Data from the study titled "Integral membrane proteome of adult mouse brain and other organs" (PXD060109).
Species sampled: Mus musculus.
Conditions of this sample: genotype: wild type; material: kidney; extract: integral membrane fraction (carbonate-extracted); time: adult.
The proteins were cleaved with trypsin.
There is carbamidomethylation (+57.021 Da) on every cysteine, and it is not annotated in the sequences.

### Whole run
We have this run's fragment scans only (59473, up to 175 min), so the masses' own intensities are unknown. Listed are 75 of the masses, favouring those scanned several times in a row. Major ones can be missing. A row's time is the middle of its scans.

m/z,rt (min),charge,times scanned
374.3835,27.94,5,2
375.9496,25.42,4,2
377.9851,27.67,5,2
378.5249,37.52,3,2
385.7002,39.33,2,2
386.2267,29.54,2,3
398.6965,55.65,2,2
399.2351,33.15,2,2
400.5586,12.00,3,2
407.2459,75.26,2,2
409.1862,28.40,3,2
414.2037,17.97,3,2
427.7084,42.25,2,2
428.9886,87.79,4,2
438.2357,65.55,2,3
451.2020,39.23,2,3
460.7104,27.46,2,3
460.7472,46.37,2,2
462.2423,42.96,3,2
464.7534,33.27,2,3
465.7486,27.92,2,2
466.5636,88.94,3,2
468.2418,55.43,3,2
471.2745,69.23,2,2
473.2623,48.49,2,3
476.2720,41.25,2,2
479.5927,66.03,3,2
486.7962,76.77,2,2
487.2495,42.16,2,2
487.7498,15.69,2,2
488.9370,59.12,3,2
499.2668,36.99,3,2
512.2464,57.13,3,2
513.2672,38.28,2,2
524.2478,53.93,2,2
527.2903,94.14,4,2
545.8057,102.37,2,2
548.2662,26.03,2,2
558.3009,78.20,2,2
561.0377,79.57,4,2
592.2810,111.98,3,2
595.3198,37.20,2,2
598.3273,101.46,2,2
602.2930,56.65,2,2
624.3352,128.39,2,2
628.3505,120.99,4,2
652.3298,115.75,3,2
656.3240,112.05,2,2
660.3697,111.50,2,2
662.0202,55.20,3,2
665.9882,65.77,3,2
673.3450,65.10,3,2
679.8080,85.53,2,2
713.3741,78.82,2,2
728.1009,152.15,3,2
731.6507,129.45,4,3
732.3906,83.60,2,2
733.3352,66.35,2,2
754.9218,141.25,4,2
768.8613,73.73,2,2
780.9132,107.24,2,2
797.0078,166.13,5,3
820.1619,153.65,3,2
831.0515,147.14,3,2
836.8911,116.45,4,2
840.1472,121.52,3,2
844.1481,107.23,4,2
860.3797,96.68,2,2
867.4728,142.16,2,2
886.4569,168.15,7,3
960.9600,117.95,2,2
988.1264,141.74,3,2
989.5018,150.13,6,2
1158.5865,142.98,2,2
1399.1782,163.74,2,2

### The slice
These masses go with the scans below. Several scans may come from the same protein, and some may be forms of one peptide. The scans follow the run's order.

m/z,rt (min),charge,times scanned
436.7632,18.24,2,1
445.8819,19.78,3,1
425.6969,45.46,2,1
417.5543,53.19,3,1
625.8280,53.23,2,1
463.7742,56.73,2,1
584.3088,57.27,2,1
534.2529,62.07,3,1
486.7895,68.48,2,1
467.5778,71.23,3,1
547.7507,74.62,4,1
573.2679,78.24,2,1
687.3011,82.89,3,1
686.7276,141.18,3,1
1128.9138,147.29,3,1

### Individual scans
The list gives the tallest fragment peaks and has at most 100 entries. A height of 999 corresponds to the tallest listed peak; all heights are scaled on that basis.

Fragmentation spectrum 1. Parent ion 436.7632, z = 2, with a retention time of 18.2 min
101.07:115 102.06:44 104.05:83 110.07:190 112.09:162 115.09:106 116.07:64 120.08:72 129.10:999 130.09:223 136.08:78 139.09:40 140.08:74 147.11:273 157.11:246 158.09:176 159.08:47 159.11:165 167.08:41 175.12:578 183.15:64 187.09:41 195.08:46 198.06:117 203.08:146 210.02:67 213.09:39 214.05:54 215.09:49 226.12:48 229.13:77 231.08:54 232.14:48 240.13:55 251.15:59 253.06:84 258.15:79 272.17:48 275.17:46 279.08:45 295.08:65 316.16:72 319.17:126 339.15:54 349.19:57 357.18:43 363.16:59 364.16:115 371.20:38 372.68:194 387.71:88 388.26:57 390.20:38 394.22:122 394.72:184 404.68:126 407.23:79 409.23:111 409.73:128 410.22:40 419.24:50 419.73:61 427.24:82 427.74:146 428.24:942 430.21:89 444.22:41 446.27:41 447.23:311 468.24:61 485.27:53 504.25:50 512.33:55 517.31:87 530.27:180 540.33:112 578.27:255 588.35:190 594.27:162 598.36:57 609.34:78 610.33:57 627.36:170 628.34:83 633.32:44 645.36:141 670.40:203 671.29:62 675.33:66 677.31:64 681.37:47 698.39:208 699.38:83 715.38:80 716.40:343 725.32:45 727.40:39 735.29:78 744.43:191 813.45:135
Assignment: KVQELQK [99%]
Assigned peaks: 147.11 = y1; 275.17 = y2; 388.26 = y3; 517.31 = y4; 645.36 = y5; 744.43 = y6; 485.27 = b4; 598.36 = b5; 129.10 = y1-H2O; 130.09 = y1-NH3; 258.15 = y2-NH3; 627.36 = y5-H2O; 628.34 = y5-NH3; 727.40 = y6-NH3; 468.24 = b4-NH3; 428.24 = prec-NH3(2+); 357.18 = internal VQE; 371.20 = internal QEL; 101.07 = Imm-Q; 102.06 = Imm-E

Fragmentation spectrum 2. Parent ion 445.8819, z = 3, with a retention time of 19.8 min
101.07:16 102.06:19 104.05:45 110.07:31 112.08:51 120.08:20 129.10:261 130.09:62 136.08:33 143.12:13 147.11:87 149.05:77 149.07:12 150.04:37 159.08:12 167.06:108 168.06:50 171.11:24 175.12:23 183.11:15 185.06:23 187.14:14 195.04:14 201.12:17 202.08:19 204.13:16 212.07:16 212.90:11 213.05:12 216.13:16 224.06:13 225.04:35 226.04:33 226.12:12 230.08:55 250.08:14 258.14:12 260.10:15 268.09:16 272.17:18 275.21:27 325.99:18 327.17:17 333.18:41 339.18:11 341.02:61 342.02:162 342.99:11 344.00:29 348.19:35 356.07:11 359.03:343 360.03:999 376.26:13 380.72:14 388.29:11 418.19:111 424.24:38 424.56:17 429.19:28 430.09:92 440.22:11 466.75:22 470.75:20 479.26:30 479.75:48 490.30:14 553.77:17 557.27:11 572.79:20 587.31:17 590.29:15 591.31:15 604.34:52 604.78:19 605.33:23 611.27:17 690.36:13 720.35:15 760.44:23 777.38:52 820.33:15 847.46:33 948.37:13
Assignment: no peptide assigned

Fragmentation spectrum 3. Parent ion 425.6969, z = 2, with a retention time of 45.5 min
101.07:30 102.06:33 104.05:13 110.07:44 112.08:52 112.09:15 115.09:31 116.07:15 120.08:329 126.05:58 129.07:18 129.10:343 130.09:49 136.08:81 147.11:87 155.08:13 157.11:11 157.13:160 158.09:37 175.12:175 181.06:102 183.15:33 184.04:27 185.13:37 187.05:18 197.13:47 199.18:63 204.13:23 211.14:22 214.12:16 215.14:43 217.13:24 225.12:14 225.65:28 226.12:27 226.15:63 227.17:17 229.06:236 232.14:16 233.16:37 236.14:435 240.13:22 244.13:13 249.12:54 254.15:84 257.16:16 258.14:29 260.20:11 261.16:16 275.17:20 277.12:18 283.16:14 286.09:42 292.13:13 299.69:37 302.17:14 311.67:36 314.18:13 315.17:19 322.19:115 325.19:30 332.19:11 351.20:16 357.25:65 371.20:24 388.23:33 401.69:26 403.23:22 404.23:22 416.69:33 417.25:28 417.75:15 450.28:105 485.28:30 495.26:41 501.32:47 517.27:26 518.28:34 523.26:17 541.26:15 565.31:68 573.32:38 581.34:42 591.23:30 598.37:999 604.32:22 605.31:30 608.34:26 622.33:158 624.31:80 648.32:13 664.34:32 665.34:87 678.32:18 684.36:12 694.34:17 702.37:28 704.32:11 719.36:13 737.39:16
Assignment: MN[Ammonia-loss]GDKFR [70%]
Assigned peaks: 175.12 = y1; 322.19 = y2; 450.28 = y3; 565.31 = y4; 283.16 = y4(2+); 622.33 = y5; 311.67 = y5(2+); 229.06 = b2; 286.09 = b3; 157.11 = y1-H2O; 158.09 = y1-NH3; 604.32 = y5-H2O; 605.31 = y5-NH3; 416.69 = prec-H2O(2+); 104.05 = Imm-M; 112.09 = Imm-R-NH3; 120.08 = Imm-F

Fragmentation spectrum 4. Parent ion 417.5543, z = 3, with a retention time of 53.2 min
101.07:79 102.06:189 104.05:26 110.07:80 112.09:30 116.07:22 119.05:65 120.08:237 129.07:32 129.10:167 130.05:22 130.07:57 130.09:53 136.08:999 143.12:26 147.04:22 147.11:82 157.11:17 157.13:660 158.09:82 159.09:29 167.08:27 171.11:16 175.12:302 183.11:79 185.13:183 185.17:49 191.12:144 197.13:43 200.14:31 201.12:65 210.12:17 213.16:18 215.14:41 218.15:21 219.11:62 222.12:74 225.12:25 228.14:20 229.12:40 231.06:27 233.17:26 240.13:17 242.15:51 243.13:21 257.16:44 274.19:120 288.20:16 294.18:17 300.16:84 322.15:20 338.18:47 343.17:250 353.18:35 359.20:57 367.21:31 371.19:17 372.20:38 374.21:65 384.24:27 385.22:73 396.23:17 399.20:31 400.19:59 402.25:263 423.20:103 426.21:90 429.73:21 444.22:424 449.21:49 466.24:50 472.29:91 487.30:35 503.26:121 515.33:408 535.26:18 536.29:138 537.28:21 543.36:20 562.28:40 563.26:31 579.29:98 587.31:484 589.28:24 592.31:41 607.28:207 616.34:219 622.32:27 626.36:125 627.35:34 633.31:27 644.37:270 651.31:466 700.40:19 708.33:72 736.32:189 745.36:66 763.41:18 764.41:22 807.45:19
Assignment: RADTYELQVR [99%]
Assigned peaks: 175.12 = y1; 274.19 = y2; 402.25 = y3; 515.33 = y4; 644.37 = y5; 228.14 = b2; 343.17 = b3; 444.22 = b4; 607.28 = b5; 736.32 = b6; 157.11 = y1-H2O; 158.09 = y1-NH3; 257.16 = y2-NH3; 384.24 = y3-H2O; 385.22 = y3-NH3; 626.36 = y5-H2O; 503.26 = y8-H2O(2+); 426.21 = b4-H2O; 589.28 = b5-H2O; 579.29 = a5; 708.33 = a6; 215.14 = internal EL-CO; 225.12 = internal EL-H2O; 242.15 = internal LQ; 243.13 = internal EL; 353.18 = internal ELQ-H2O; 371.19 = internal ELQ; 101.07 = Imm-Q; 102.06 = Imm-E; 112.09 = Imm-R-NH3; 136.08 = Imm-Y

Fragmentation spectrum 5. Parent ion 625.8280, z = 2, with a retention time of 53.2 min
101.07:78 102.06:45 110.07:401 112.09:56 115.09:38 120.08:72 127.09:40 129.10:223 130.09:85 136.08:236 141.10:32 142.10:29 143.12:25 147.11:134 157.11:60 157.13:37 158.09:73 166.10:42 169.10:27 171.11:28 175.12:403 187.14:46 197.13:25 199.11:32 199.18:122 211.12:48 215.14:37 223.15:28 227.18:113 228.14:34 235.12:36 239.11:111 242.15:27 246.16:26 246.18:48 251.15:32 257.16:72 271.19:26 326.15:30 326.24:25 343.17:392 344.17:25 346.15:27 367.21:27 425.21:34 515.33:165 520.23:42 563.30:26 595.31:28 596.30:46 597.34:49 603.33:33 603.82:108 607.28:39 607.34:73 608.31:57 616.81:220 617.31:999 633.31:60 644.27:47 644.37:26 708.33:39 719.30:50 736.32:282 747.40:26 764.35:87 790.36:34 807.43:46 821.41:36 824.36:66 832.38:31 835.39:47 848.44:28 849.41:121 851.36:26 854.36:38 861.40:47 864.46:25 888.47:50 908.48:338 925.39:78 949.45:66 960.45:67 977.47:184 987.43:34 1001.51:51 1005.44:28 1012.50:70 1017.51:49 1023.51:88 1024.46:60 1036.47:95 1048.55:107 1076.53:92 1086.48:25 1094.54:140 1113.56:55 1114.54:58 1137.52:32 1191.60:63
The same neutral mass as scan 4, in a different charge state and at about the same time. The peaks in common include that scan's b2, b3, b5, b6, y1, y4 and y5.
Assignment: RADTYELQVR [99%]
Assigned peaks: 175.12 = y1; 515.33 = y4; 644.37 = y5; 807.43 = y6; 908.48 = y7; 1023.51 = y8; 1094.54 = y9; 228.14 = b2; 343.17 = b3; 607.28 = b5; 736.32 = b6; 849.41 = b7; 425.21 = b7(2+); 977.47 = b8; 1076.53 = b9; 157.11 = y1-H2O; 158.09 = y1-NH3; 257.16 = y2-NH3; 211.12 = b2-NH3; 326.15 = b3-NH3; 719.30 = b6-NH3; 832.38 = b7-NH3; 960.45 = b8-NH3; 708.33 = a6; 821.41 = a7; 1048.55 = a9; 617.31 = prec-NH3(2+); 242.15 = internal LQ; 101.07 = Imm-Q; 102.06 = Imm-E; 112.09 = Imm-R-NH3; 136.08 = Imm-Y

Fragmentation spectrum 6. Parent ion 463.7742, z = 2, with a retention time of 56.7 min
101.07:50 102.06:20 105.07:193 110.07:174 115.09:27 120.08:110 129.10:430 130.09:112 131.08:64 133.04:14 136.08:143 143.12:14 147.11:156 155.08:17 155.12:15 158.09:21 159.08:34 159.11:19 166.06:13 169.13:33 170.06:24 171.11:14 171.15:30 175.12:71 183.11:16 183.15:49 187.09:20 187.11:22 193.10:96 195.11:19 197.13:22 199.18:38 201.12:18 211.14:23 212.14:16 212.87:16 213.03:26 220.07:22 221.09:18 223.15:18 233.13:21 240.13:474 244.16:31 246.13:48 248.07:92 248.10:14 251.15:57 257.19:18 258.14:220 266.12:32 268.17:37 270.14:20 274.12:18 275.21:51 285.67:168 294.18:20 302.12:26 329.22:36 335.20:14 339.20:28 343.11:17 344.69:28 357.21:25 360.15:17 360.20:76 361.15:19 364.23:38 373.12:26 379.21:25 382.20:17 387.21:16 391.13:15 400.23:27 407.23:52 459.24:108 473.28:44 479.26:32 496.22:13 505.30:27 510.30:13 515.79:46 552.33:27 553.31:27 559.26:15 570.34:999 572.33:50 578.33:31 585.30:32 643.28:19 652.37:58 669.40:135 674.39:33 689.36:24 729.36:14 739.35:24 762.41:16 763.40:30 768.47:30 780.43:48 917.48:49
Assignment: ASVVPLGAGR [99%]
Assigned peaks: 175.12 = y1; 360.20 = y4; 473.28 = y5; 570.34 = y6; 285.67 = y6(2+); 669.40 = y7; 335.20 = y7(2+); 768.47 = y8; 159.08 = b2; 258.14 = b3; 357.21 = b4; 158.09 = y1-NH3; 553.31 = y6-NH3; 652.37 = y7-NH3; 240.13 = b3-H2O; 339.20 = b4-H2O; 131.08 = a2; 329.22 = a4; 143.12 = internal LG-CO; 159.11 = internal SV-CO; 169.13 = internal VP-CO; 171.11 = internal LG; 183.15 = internal PL-CO; 187.11 = internal SV; 197.13 = internal VP; 211.14 = internal PL; 268.17 = internal PLG
Probably co-isolated: SCLLHQFTEKK, charge 3, m/z 464.24; its peaks: 147.11 = y1; 248.07 = b2; 275.21 = y2; 361.15 = b3; 505.30 = y4; 739.35 = b6; 780.43 = y6; 917.48 = y7

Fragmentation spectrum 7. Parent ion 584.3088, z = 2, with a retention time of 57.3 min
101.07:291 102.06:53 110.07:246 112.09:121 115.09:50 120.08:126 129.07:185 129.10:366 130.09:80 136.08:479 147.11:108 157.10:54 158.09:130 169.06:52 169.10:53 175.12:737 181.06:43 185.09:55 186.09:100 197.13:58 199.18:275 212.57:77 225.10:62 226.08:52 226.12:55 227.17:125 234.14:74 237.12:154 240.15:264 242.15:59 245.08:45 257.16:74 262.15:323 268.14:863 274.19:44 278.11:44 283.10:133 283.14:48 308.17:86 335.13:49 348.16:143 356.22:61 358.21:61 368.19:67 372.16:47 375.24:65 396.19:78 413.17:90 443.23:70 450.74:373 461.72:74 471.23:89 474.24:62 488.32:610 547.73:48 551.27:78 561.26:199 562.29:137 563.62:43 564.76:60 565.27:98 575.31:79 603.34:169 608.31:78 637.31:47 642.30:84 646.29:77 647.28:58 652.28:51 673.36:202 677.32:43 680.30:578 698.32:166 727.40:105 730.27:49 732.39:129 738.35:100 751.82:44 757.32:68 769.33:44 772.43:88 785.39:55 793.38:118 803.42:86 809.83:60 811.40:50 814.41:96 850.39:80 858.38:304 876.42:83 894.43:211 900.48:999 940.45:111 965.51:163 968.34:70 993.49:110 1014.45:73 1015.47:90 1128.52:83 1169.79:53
Assignment: no reliable match

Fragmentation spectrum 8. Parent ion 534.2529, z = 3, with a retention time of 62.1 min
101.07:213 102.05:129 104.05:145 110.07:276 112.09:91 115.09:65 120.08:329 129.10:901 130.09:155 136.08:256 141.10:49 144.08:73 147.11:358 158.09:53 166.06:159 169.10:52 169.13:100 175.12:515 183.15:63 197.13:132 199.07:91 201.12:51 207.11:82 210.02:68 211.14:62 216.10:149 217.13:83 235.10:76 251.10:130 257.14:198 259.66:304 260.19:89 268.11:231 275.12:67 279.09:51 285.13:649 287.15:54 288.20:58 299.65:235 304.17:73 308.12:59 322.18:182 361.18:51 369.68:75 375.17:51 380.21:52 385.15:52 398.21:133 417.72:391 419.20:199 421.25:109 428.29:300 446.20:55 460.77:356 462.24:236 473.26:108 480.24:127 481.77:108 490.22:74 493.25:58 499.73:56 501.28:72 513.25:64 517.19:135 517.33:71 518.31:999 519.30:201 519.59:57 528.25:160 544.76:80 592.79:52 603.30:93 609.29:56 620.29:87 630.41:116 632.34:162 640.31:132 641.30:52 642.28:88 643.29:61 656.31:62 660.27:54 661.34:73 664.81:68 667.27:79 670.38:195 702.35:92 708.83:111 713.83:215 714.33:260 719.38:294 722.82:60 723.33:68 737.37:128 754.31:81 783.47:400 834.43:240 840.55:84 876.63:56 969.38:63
Assignment: MKDYESQSNPVFR [99%]
Assigned peaks: 175.12 = y1; 322.18 = y2; 421.25 = y3; 518.31 = y4; 259.66 = y4(2+); 632.34 = y5; 719.38 = y6; 375.17 = b3; 667.27 = b5; 754.31 = b6; 969.38 = b8; 713.83 = b12(2+); 158.09 = y1-NH3; 304.17 = y2-H2O; 501.28 = y4-NH3; 702.35 = y6-NH3; 528.25 = prec-H2O(3+); 101.07 = Imm-Q; 102.05 = Imm-E; 104.05 = Imm-M; 112.09 = Imm-R-NH3; 120.08 = Imm-F; 136.08 = Imm-Y; 714.33 = b12(2+) 13C
Probably co-isolated: FHINQPALK, charge 2, m/z 534.30; its peaks: 147.11 = y1; 285.13 = b2; 398.21 = b3; 428.29 = y4; 737.37 = b6; 783.47 = y7

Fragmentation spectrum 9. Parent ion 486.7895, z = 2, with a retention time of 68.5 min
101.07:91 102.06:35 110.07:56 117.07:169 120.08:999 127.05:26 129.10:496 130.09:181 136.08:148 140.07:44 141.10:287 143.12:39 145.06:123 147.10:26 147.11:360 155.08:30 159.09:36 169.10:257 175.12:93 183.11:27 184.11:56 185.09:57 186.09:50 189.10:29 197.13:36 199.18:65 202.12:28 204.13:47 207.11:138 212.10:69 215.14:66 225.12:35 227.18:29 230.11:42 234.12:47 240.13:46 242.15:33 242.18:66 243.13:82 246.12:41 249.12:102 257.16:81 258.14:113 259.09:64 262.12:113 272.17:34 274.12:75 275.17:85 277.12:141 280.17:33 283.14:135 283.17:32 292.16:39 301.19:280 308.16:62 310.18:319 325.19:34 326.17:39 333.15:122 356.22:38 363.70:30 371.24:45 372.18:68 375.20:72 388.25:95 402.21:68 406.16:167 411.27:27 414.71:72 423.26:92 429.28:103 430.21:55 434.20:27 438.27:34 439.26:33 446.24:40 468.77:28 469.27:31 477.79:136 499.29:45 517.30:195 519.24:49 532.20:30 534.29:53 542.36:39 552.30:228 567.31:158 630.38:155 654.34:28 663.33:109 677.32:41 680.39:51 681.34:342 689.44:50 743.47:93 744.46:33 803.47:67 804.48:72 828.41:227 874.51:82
Assignment: QTLLEIQK [99%]
Assigned peaks: 147.11 = y1; 275.17 = y2; 388.25 = y3; 517.30 = y4; 630.38 = y5; 743.47 = y6; 230.11 = b2; 129.10 = y1-H2O; 130.09 = y1-NH3; 257.16 = y2-H2O; 258.14 = y2-NH3; 371.24 = y3-NH3; 499.29 = y4-H2O; 212.10 = b2-H2O; 325.19 = b3-H2O; 326.17 = b3-NH3; 438.27 = b4-H2O; 439.26 = b4-NH3; 567.31 = b5-H2O; 680.39 = b6-H2O; 101.07 = a1; 202.12 = a2; 477.79 = prec-H2O(2+); 356.22 = internal LLE; 102.06 = Imm-E
Probably co-isolated: GSFEEIYK, charge 2, m/z 486.74; its peaks: 145.06 = b2; 310.18 = y2; 423.26 = y3; 552.30 = y4; 681.34 = y5; 828.41 = y6

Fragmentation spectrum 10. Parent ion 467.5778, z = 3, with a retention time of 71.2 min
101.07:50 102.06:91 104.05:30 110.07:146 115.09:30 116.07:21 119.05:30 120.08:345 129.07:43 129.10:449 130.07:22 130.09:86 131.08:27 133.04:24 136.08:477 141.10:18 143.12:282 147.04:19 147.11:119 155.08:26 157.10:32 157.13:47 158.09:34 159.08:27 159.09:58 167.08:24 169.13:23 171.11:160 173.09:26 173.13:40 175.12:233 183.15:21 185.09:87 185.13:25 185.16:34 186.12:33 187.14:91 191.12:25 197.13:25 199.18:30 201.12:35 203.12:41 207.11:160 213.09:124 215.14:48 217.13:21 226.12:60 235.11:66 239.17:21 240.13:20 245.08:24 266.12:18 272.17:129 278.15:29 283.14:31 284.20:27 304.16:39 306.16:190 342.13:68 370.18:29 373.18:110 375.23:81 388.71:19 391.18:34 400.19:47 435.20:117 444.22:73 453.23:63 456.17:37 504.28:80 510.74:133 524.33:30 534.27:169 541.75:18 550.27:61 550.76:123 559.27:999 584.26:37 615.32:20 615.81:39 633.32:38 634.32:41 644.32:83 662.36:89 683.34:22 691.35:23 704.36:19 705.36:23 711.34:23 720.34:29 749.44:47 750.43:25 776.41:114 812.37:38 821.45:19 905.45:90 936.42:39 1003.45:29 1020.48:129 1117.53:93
Assignment: LGLPDENKVEMR [99%]
Assigned peaks: 175.12 = y1; 306.16 = y2; 435.20 = y3; 534.27 = y4; 662.36 = y5; 776.41 = y6; 388.71 = y6(2+); 905.45 = y7; 453.23 = y7(2+); 1020.48 = y8; 510.74 = y8(2+); 1117.53 = y9; 559.27 = y9(2+); 373.18 = y9(3+); 615.81 = y10(2+); 644.32 = y11(2+); 171.11 = b2; 284.20 = b3; 158.09 = y1-NH3; 444.22 = y7-H2O(2+); 1003.45 = y8-NH3; 550.27 = y9-H2O(2+); 550.76 = y9-NH3(2+); 143.12 = a2; 185.09 = internal PD-CO; 213.09 = internal PD; 245.08 = internal DE; 342.13 = internal PDE; 456.17 = internal PDEN; 584.26 = internal PDENK; 683.34 = internal PDENKV; 102.06 = Imm-E; 104.05 = Imm-M

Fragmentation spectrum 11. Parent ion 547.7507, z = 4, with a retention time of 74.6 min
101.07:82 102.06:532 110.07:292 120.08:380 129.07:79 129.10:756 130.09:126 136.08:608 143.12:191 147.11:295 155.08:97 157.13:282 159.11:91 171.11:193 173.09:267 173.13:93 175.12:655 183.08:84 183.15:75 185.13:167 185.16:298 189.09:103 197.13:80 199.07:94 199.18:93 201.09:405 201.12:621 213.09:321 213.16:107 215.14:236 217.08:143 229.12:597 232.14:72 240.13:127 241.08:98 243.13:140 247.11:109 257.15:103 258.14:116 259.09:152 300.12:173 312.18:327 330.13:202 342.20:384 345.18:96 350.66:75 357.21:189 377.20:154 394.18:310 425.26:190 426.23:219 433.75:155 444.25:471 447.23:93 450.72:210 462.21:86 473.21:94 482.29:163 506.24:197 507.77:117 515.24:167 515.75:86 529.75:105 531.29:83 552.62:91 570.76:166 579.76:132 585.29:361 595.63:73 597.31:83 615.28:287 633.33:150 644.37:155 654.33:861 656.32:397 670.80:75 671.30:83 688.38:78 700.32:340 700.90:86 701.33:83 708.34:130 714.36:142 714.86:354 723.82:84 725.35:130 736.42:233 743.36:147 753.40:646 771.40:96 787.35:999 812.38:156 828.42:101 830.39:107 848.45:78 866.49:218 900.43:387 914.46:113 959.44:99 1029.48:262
Assignment: KEVSPDSSEAEELSDCLHR [99%]
Assigned peaks: 175.12 = y1; 312.18 = y2; 425.26 = y3; 585.29 = y4; 700.32 = y5; 350.66 = y5(2+); 787.35 = y6; 394.18 = y6(2+); 900.43 = y7; 450.72 = y7(2+); 1029.48 = y8; 515.24 = y8(2+); 579.76 = y9(2+); 615.28 = y10(2+); 258.14 = b2; 357.21 = b3; 444.25 = b4; 656.32 = b6; 743.36 = b7; 830.39 = b8; 959.44 = b9; 701.33 = b13(2+); 506.24 = y8-H2O(2+); 570.76 = y9-H2O(2+); 670.80 = y11-H2O(2+); 240.13 = b2-H2O; 426.23 = b4-H2O; 725.35 = b7-H2O; 812.38 = b8-H2O; 300.12 = internal SPD; 330.13 = internal EAE; 102.06 = Imm-E; 110.07 = Imm-H; 671.30 = y11-H2O(2+) 13C

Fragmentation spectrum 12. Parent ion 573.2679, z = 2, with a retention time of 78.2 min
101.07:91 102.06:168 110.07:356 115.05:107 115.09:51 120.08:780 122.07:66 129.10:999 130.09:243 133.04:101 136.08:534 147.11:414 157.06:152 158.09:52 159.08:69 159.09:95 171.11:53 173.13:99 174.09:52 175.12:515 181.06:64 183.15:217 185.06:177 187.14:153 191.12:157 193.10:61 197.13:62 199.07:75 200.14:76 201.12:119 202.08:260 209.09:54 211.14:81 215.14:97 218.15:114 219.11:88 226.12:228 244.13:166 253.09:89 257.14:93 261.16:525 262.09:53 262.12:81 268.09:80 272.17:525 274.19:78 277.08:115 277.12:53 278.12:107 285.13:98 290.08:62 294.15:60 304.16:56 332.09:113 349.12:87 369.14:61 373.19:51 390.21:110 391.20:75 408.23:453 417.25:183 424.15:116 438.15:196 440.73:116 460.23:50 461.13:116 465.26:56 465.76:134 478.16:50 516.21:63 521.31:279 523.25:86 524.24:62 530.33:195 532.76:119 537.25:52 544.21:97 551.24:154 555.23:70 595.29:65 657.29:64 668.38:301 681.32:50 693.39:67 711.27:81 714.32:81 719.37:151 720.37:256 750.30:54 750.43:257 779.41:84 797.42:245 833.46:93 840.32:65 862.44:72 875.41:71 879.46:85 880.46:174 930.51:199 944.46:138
Assignment: SNM[Oxidation]EFLFNK [99%]
Assigned peaks: 147.11 = y1; 261.16 = y2; 408.23 = y3; 521.31 = y4; 668.38 = y5; 797.42 = y6; 944.46 = y7; 202.08 = b2; 349.12 = b3; 478.16 = b4; 129.10 = y1-H2O; 130.09 = y1-NH3; 244.13 = y2-NH3; 779.41 = y6-H2O; 390.21 = y6-H2O(2+); 880.46 = y7-CH4SO; 185.06 = b2-NH3; 332.09 = b3-NH3; 461.13 = b4-NH3; 174.09 = a2; 424.15 = internal M[Oxidation]EF; 102.06 = Imm-E; 120.08 = Imm-F

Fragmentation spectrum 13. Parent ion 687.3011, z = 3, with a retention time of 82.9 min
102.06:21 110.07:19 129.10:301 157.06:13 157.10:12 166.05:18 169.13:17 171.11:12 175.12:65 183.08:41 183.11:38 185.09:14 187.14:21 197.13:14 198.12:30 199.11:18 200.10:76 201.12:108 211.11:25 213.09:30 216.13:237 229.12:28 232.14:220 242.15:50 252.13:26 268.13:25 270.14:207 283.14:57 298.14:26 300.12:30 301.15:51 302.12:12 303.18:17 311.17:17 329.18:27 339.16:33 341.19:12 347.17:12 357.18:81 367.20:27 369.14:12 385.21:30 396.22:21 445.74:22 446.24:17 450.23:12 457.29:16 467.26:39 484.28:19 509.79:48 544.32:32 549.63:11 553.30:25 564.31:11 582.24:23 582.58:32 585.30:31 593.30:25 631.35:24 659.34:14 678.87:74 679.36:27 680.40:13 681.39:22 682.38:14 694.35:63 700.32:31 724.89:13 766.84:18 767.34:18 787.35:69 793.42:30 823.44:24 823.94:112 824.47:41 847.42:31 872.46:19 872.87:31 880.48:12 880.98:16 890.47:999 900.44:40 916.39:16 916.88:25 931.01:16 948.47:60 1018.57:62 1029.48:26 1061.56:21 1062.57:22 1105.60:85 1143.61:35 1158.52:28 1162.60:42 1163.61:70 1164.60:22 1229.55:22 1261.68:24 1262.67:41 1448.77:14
Relative to scan 11, this peptide measures about 128.09 Da lighter. Shared peaks include scan 11's y1, y4, y5, y6, y7 and y8. Shifted by that mass: scan 11's b3 to 229.12 (b2 here).
Assignment: EVSPDSSEAEELSDCLHR [90%]
Assigned peaks: 175.12 = y1; 585.30 = y4; 700.32 = y5; 787.35 = y6; 900.44 = y7; 1029.48 = y8; 1158.52 = y9; 1229.55 = y10; 766.84 = y13(2+); 872.87 = y15(2+); 916.39 = y16(2+); 229.12 = b2; 211.11 = b2-H2O; 298.14 = b3-H2O; 102.06 = a1; 201.12 = a2; 110.07 = Imm-H; 767.34 = y13(2+) 13C

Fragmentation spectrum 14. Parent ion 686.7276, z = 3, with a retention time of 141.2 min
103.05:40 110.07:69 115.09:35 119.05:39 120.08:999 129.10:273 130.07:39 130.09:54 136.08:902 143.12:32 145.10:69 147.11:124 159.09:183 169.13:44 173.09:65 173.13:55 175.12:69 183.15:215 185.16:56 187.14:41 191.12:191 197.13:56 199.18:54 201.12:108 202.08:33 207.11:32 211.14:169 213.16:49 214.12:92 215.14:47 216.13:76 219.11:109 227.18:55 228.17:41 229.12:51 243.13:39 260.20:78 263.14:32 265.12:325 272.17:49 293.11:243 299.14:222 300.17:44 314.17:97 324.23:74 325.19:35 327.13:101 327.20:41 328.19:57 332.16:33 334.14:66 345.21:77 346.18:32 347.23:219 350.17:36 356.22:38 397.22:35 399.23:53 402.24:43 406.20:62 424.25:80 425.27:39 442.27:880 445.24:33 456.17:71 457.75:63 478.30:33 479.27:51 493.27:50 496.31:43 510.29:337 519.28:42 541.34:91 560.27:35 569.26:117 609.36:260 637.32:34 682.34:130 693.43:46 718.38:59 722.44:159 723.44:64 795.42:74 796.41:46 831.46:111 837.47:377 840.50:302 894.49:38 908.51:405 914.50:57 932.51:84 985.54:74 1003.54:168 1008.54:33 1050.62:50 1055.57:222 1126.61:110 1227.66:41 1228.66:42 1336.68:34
Assignment: YYELLIVNPIWLVPPTK [99%]
Assigned peaks: 147.11 = y1; 345.21 = y3; 442.27 = y4; 541.34 = y5; 840.50 = y7; 1050.62 = y9; 327.13 = b2; 456.17 = b3; 569.26 = b4; 682.34 = b5; 795.42 = b6; 894.49 = b7; 1008.54 = b8; 129.10 = y1-H2O; 130.09 = y1-NH3; 327.20 = y3-H2O; 328.19 = y3-NH3; 424.25 = y4-H2O; 299.14 = a2; 325.19 = internal NPI; 356.22 = internal ELL; 397.22 = internal PIW; 406.20 = internal YEL; 519.28 = internal YELL; 136.08 = Imm-Y; 159.09 = Imm-W

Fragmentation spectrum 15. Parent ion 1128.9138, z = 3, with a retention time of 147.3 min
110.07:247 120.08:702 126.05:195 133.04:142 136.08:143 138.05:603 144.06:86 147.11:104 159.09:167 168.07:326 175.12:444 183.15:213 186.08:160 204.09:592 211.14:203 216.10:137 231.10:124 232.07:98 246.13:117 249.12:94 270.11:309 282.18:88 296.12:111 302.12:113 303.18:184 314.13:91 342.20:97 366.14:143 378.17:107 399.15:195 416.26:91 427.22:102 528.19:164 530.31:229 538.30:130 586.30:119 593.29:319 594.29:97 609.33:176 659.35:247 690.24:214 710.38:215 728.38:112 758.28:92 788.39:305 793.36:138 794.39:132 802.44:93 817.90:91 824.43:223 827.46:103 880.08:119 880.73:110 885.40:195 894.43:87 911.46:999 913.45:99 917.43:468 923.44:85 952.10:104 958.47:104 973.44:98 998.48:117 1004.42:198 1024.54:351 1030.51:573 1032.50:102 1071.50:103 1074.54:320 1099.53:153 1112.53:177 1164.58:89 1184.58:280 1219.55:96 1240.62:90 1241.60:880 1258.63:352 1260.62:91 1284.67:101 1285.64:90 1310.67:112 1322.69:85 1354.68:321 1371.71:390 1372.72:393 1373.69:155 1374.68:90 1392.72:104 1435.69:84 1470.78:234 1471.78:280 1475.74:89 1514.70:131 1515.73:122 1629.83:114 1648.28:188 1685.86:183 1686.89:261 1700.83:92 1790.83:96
Assignment: LLHFSTFGGNPLACAIGSAVLEVIEEENLQR [99%]
Assigned peaks: 175.12 = y1; 303.18 = y2; 416.26 = y3; 530.31 = y4; 659.35 = y5; 788.39 = y6; 917.43 = y7; 1030.51 = y8; 1258.63 = y10; 1371.71 = y11; 1470.78 = y12; 1685.86 = y15; 1074.54 = b10; 586.30 = b11(2+); 1284.67 = b12; 1515.73 = b14; 1240.62 = y10-H2O; 1241.60 = y10-NH3; 1354.68 = y11-NH3; 913.45 = b18-H2O(2+); 216.10 = internal GSA; 282.18 = internal PLA; 342.20 = internal VLE; 110.07 = Imm-H; 120.08 = Imm-F; 133.04 = Imm-C(cam); 1372.72 = y11 13C; 1471.78 = y12 13C

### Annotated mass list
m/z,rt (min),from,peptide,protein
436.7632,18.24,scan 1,KVQELQK,Exoc5
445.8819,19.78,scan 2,no label,-
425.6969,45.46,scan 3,MN[Ammonia-loss]GDKFR (uncertain),"Magt1 (or a close relative), if the peptide is right"
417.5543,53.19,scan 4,RADTYELQVR,Magt1
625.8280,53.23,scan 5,RADTYELQVR,Magt1
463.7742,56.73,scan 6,ASVVPLGAGR,Ebp
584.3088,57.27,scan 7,no label,-
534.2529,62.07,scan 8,MKDYESQSNPVFR,Clcc1
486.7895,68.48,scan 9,QTLLEIQK,Clcc1
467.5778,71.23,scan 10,LGLPDENKVEMR,Clcc1
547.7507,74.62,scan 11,KEVSPDSSEAEELSDCLHR,Clcc1
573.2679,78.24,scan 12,SNM[Oxidation]EFLFNK,Magt1
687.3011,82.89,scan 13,EVSPDSSEAEELSDCLHR,Clcc1
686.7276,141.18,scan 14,YYELLIVNPIWLVPPTK,Clcc1
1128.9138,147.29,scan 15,LLHFSTFGGNPLACAIGSAVLEVIEEENLQR,Agxt2

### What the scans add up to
- Scans 4, 5 and 12: 2 peptides of Dolichyl-diphosphooligosaccharide--protein glycosyltransferase subunit MAGT1 (Magt1, Q9CQY5). These scans cover residues 150-159 and 208-216 of its 335 residues. Scan 3 may belong here too.
- Scans 8, 9, 10, 11, 13 and 14: 6 peptides of Chloride channel CLIC-like protein 1 (Clcc1, Q99LI2). These scans cover residues 52-70, 86-98, 111-122, 132-139 and 282-298 of its 539 residues.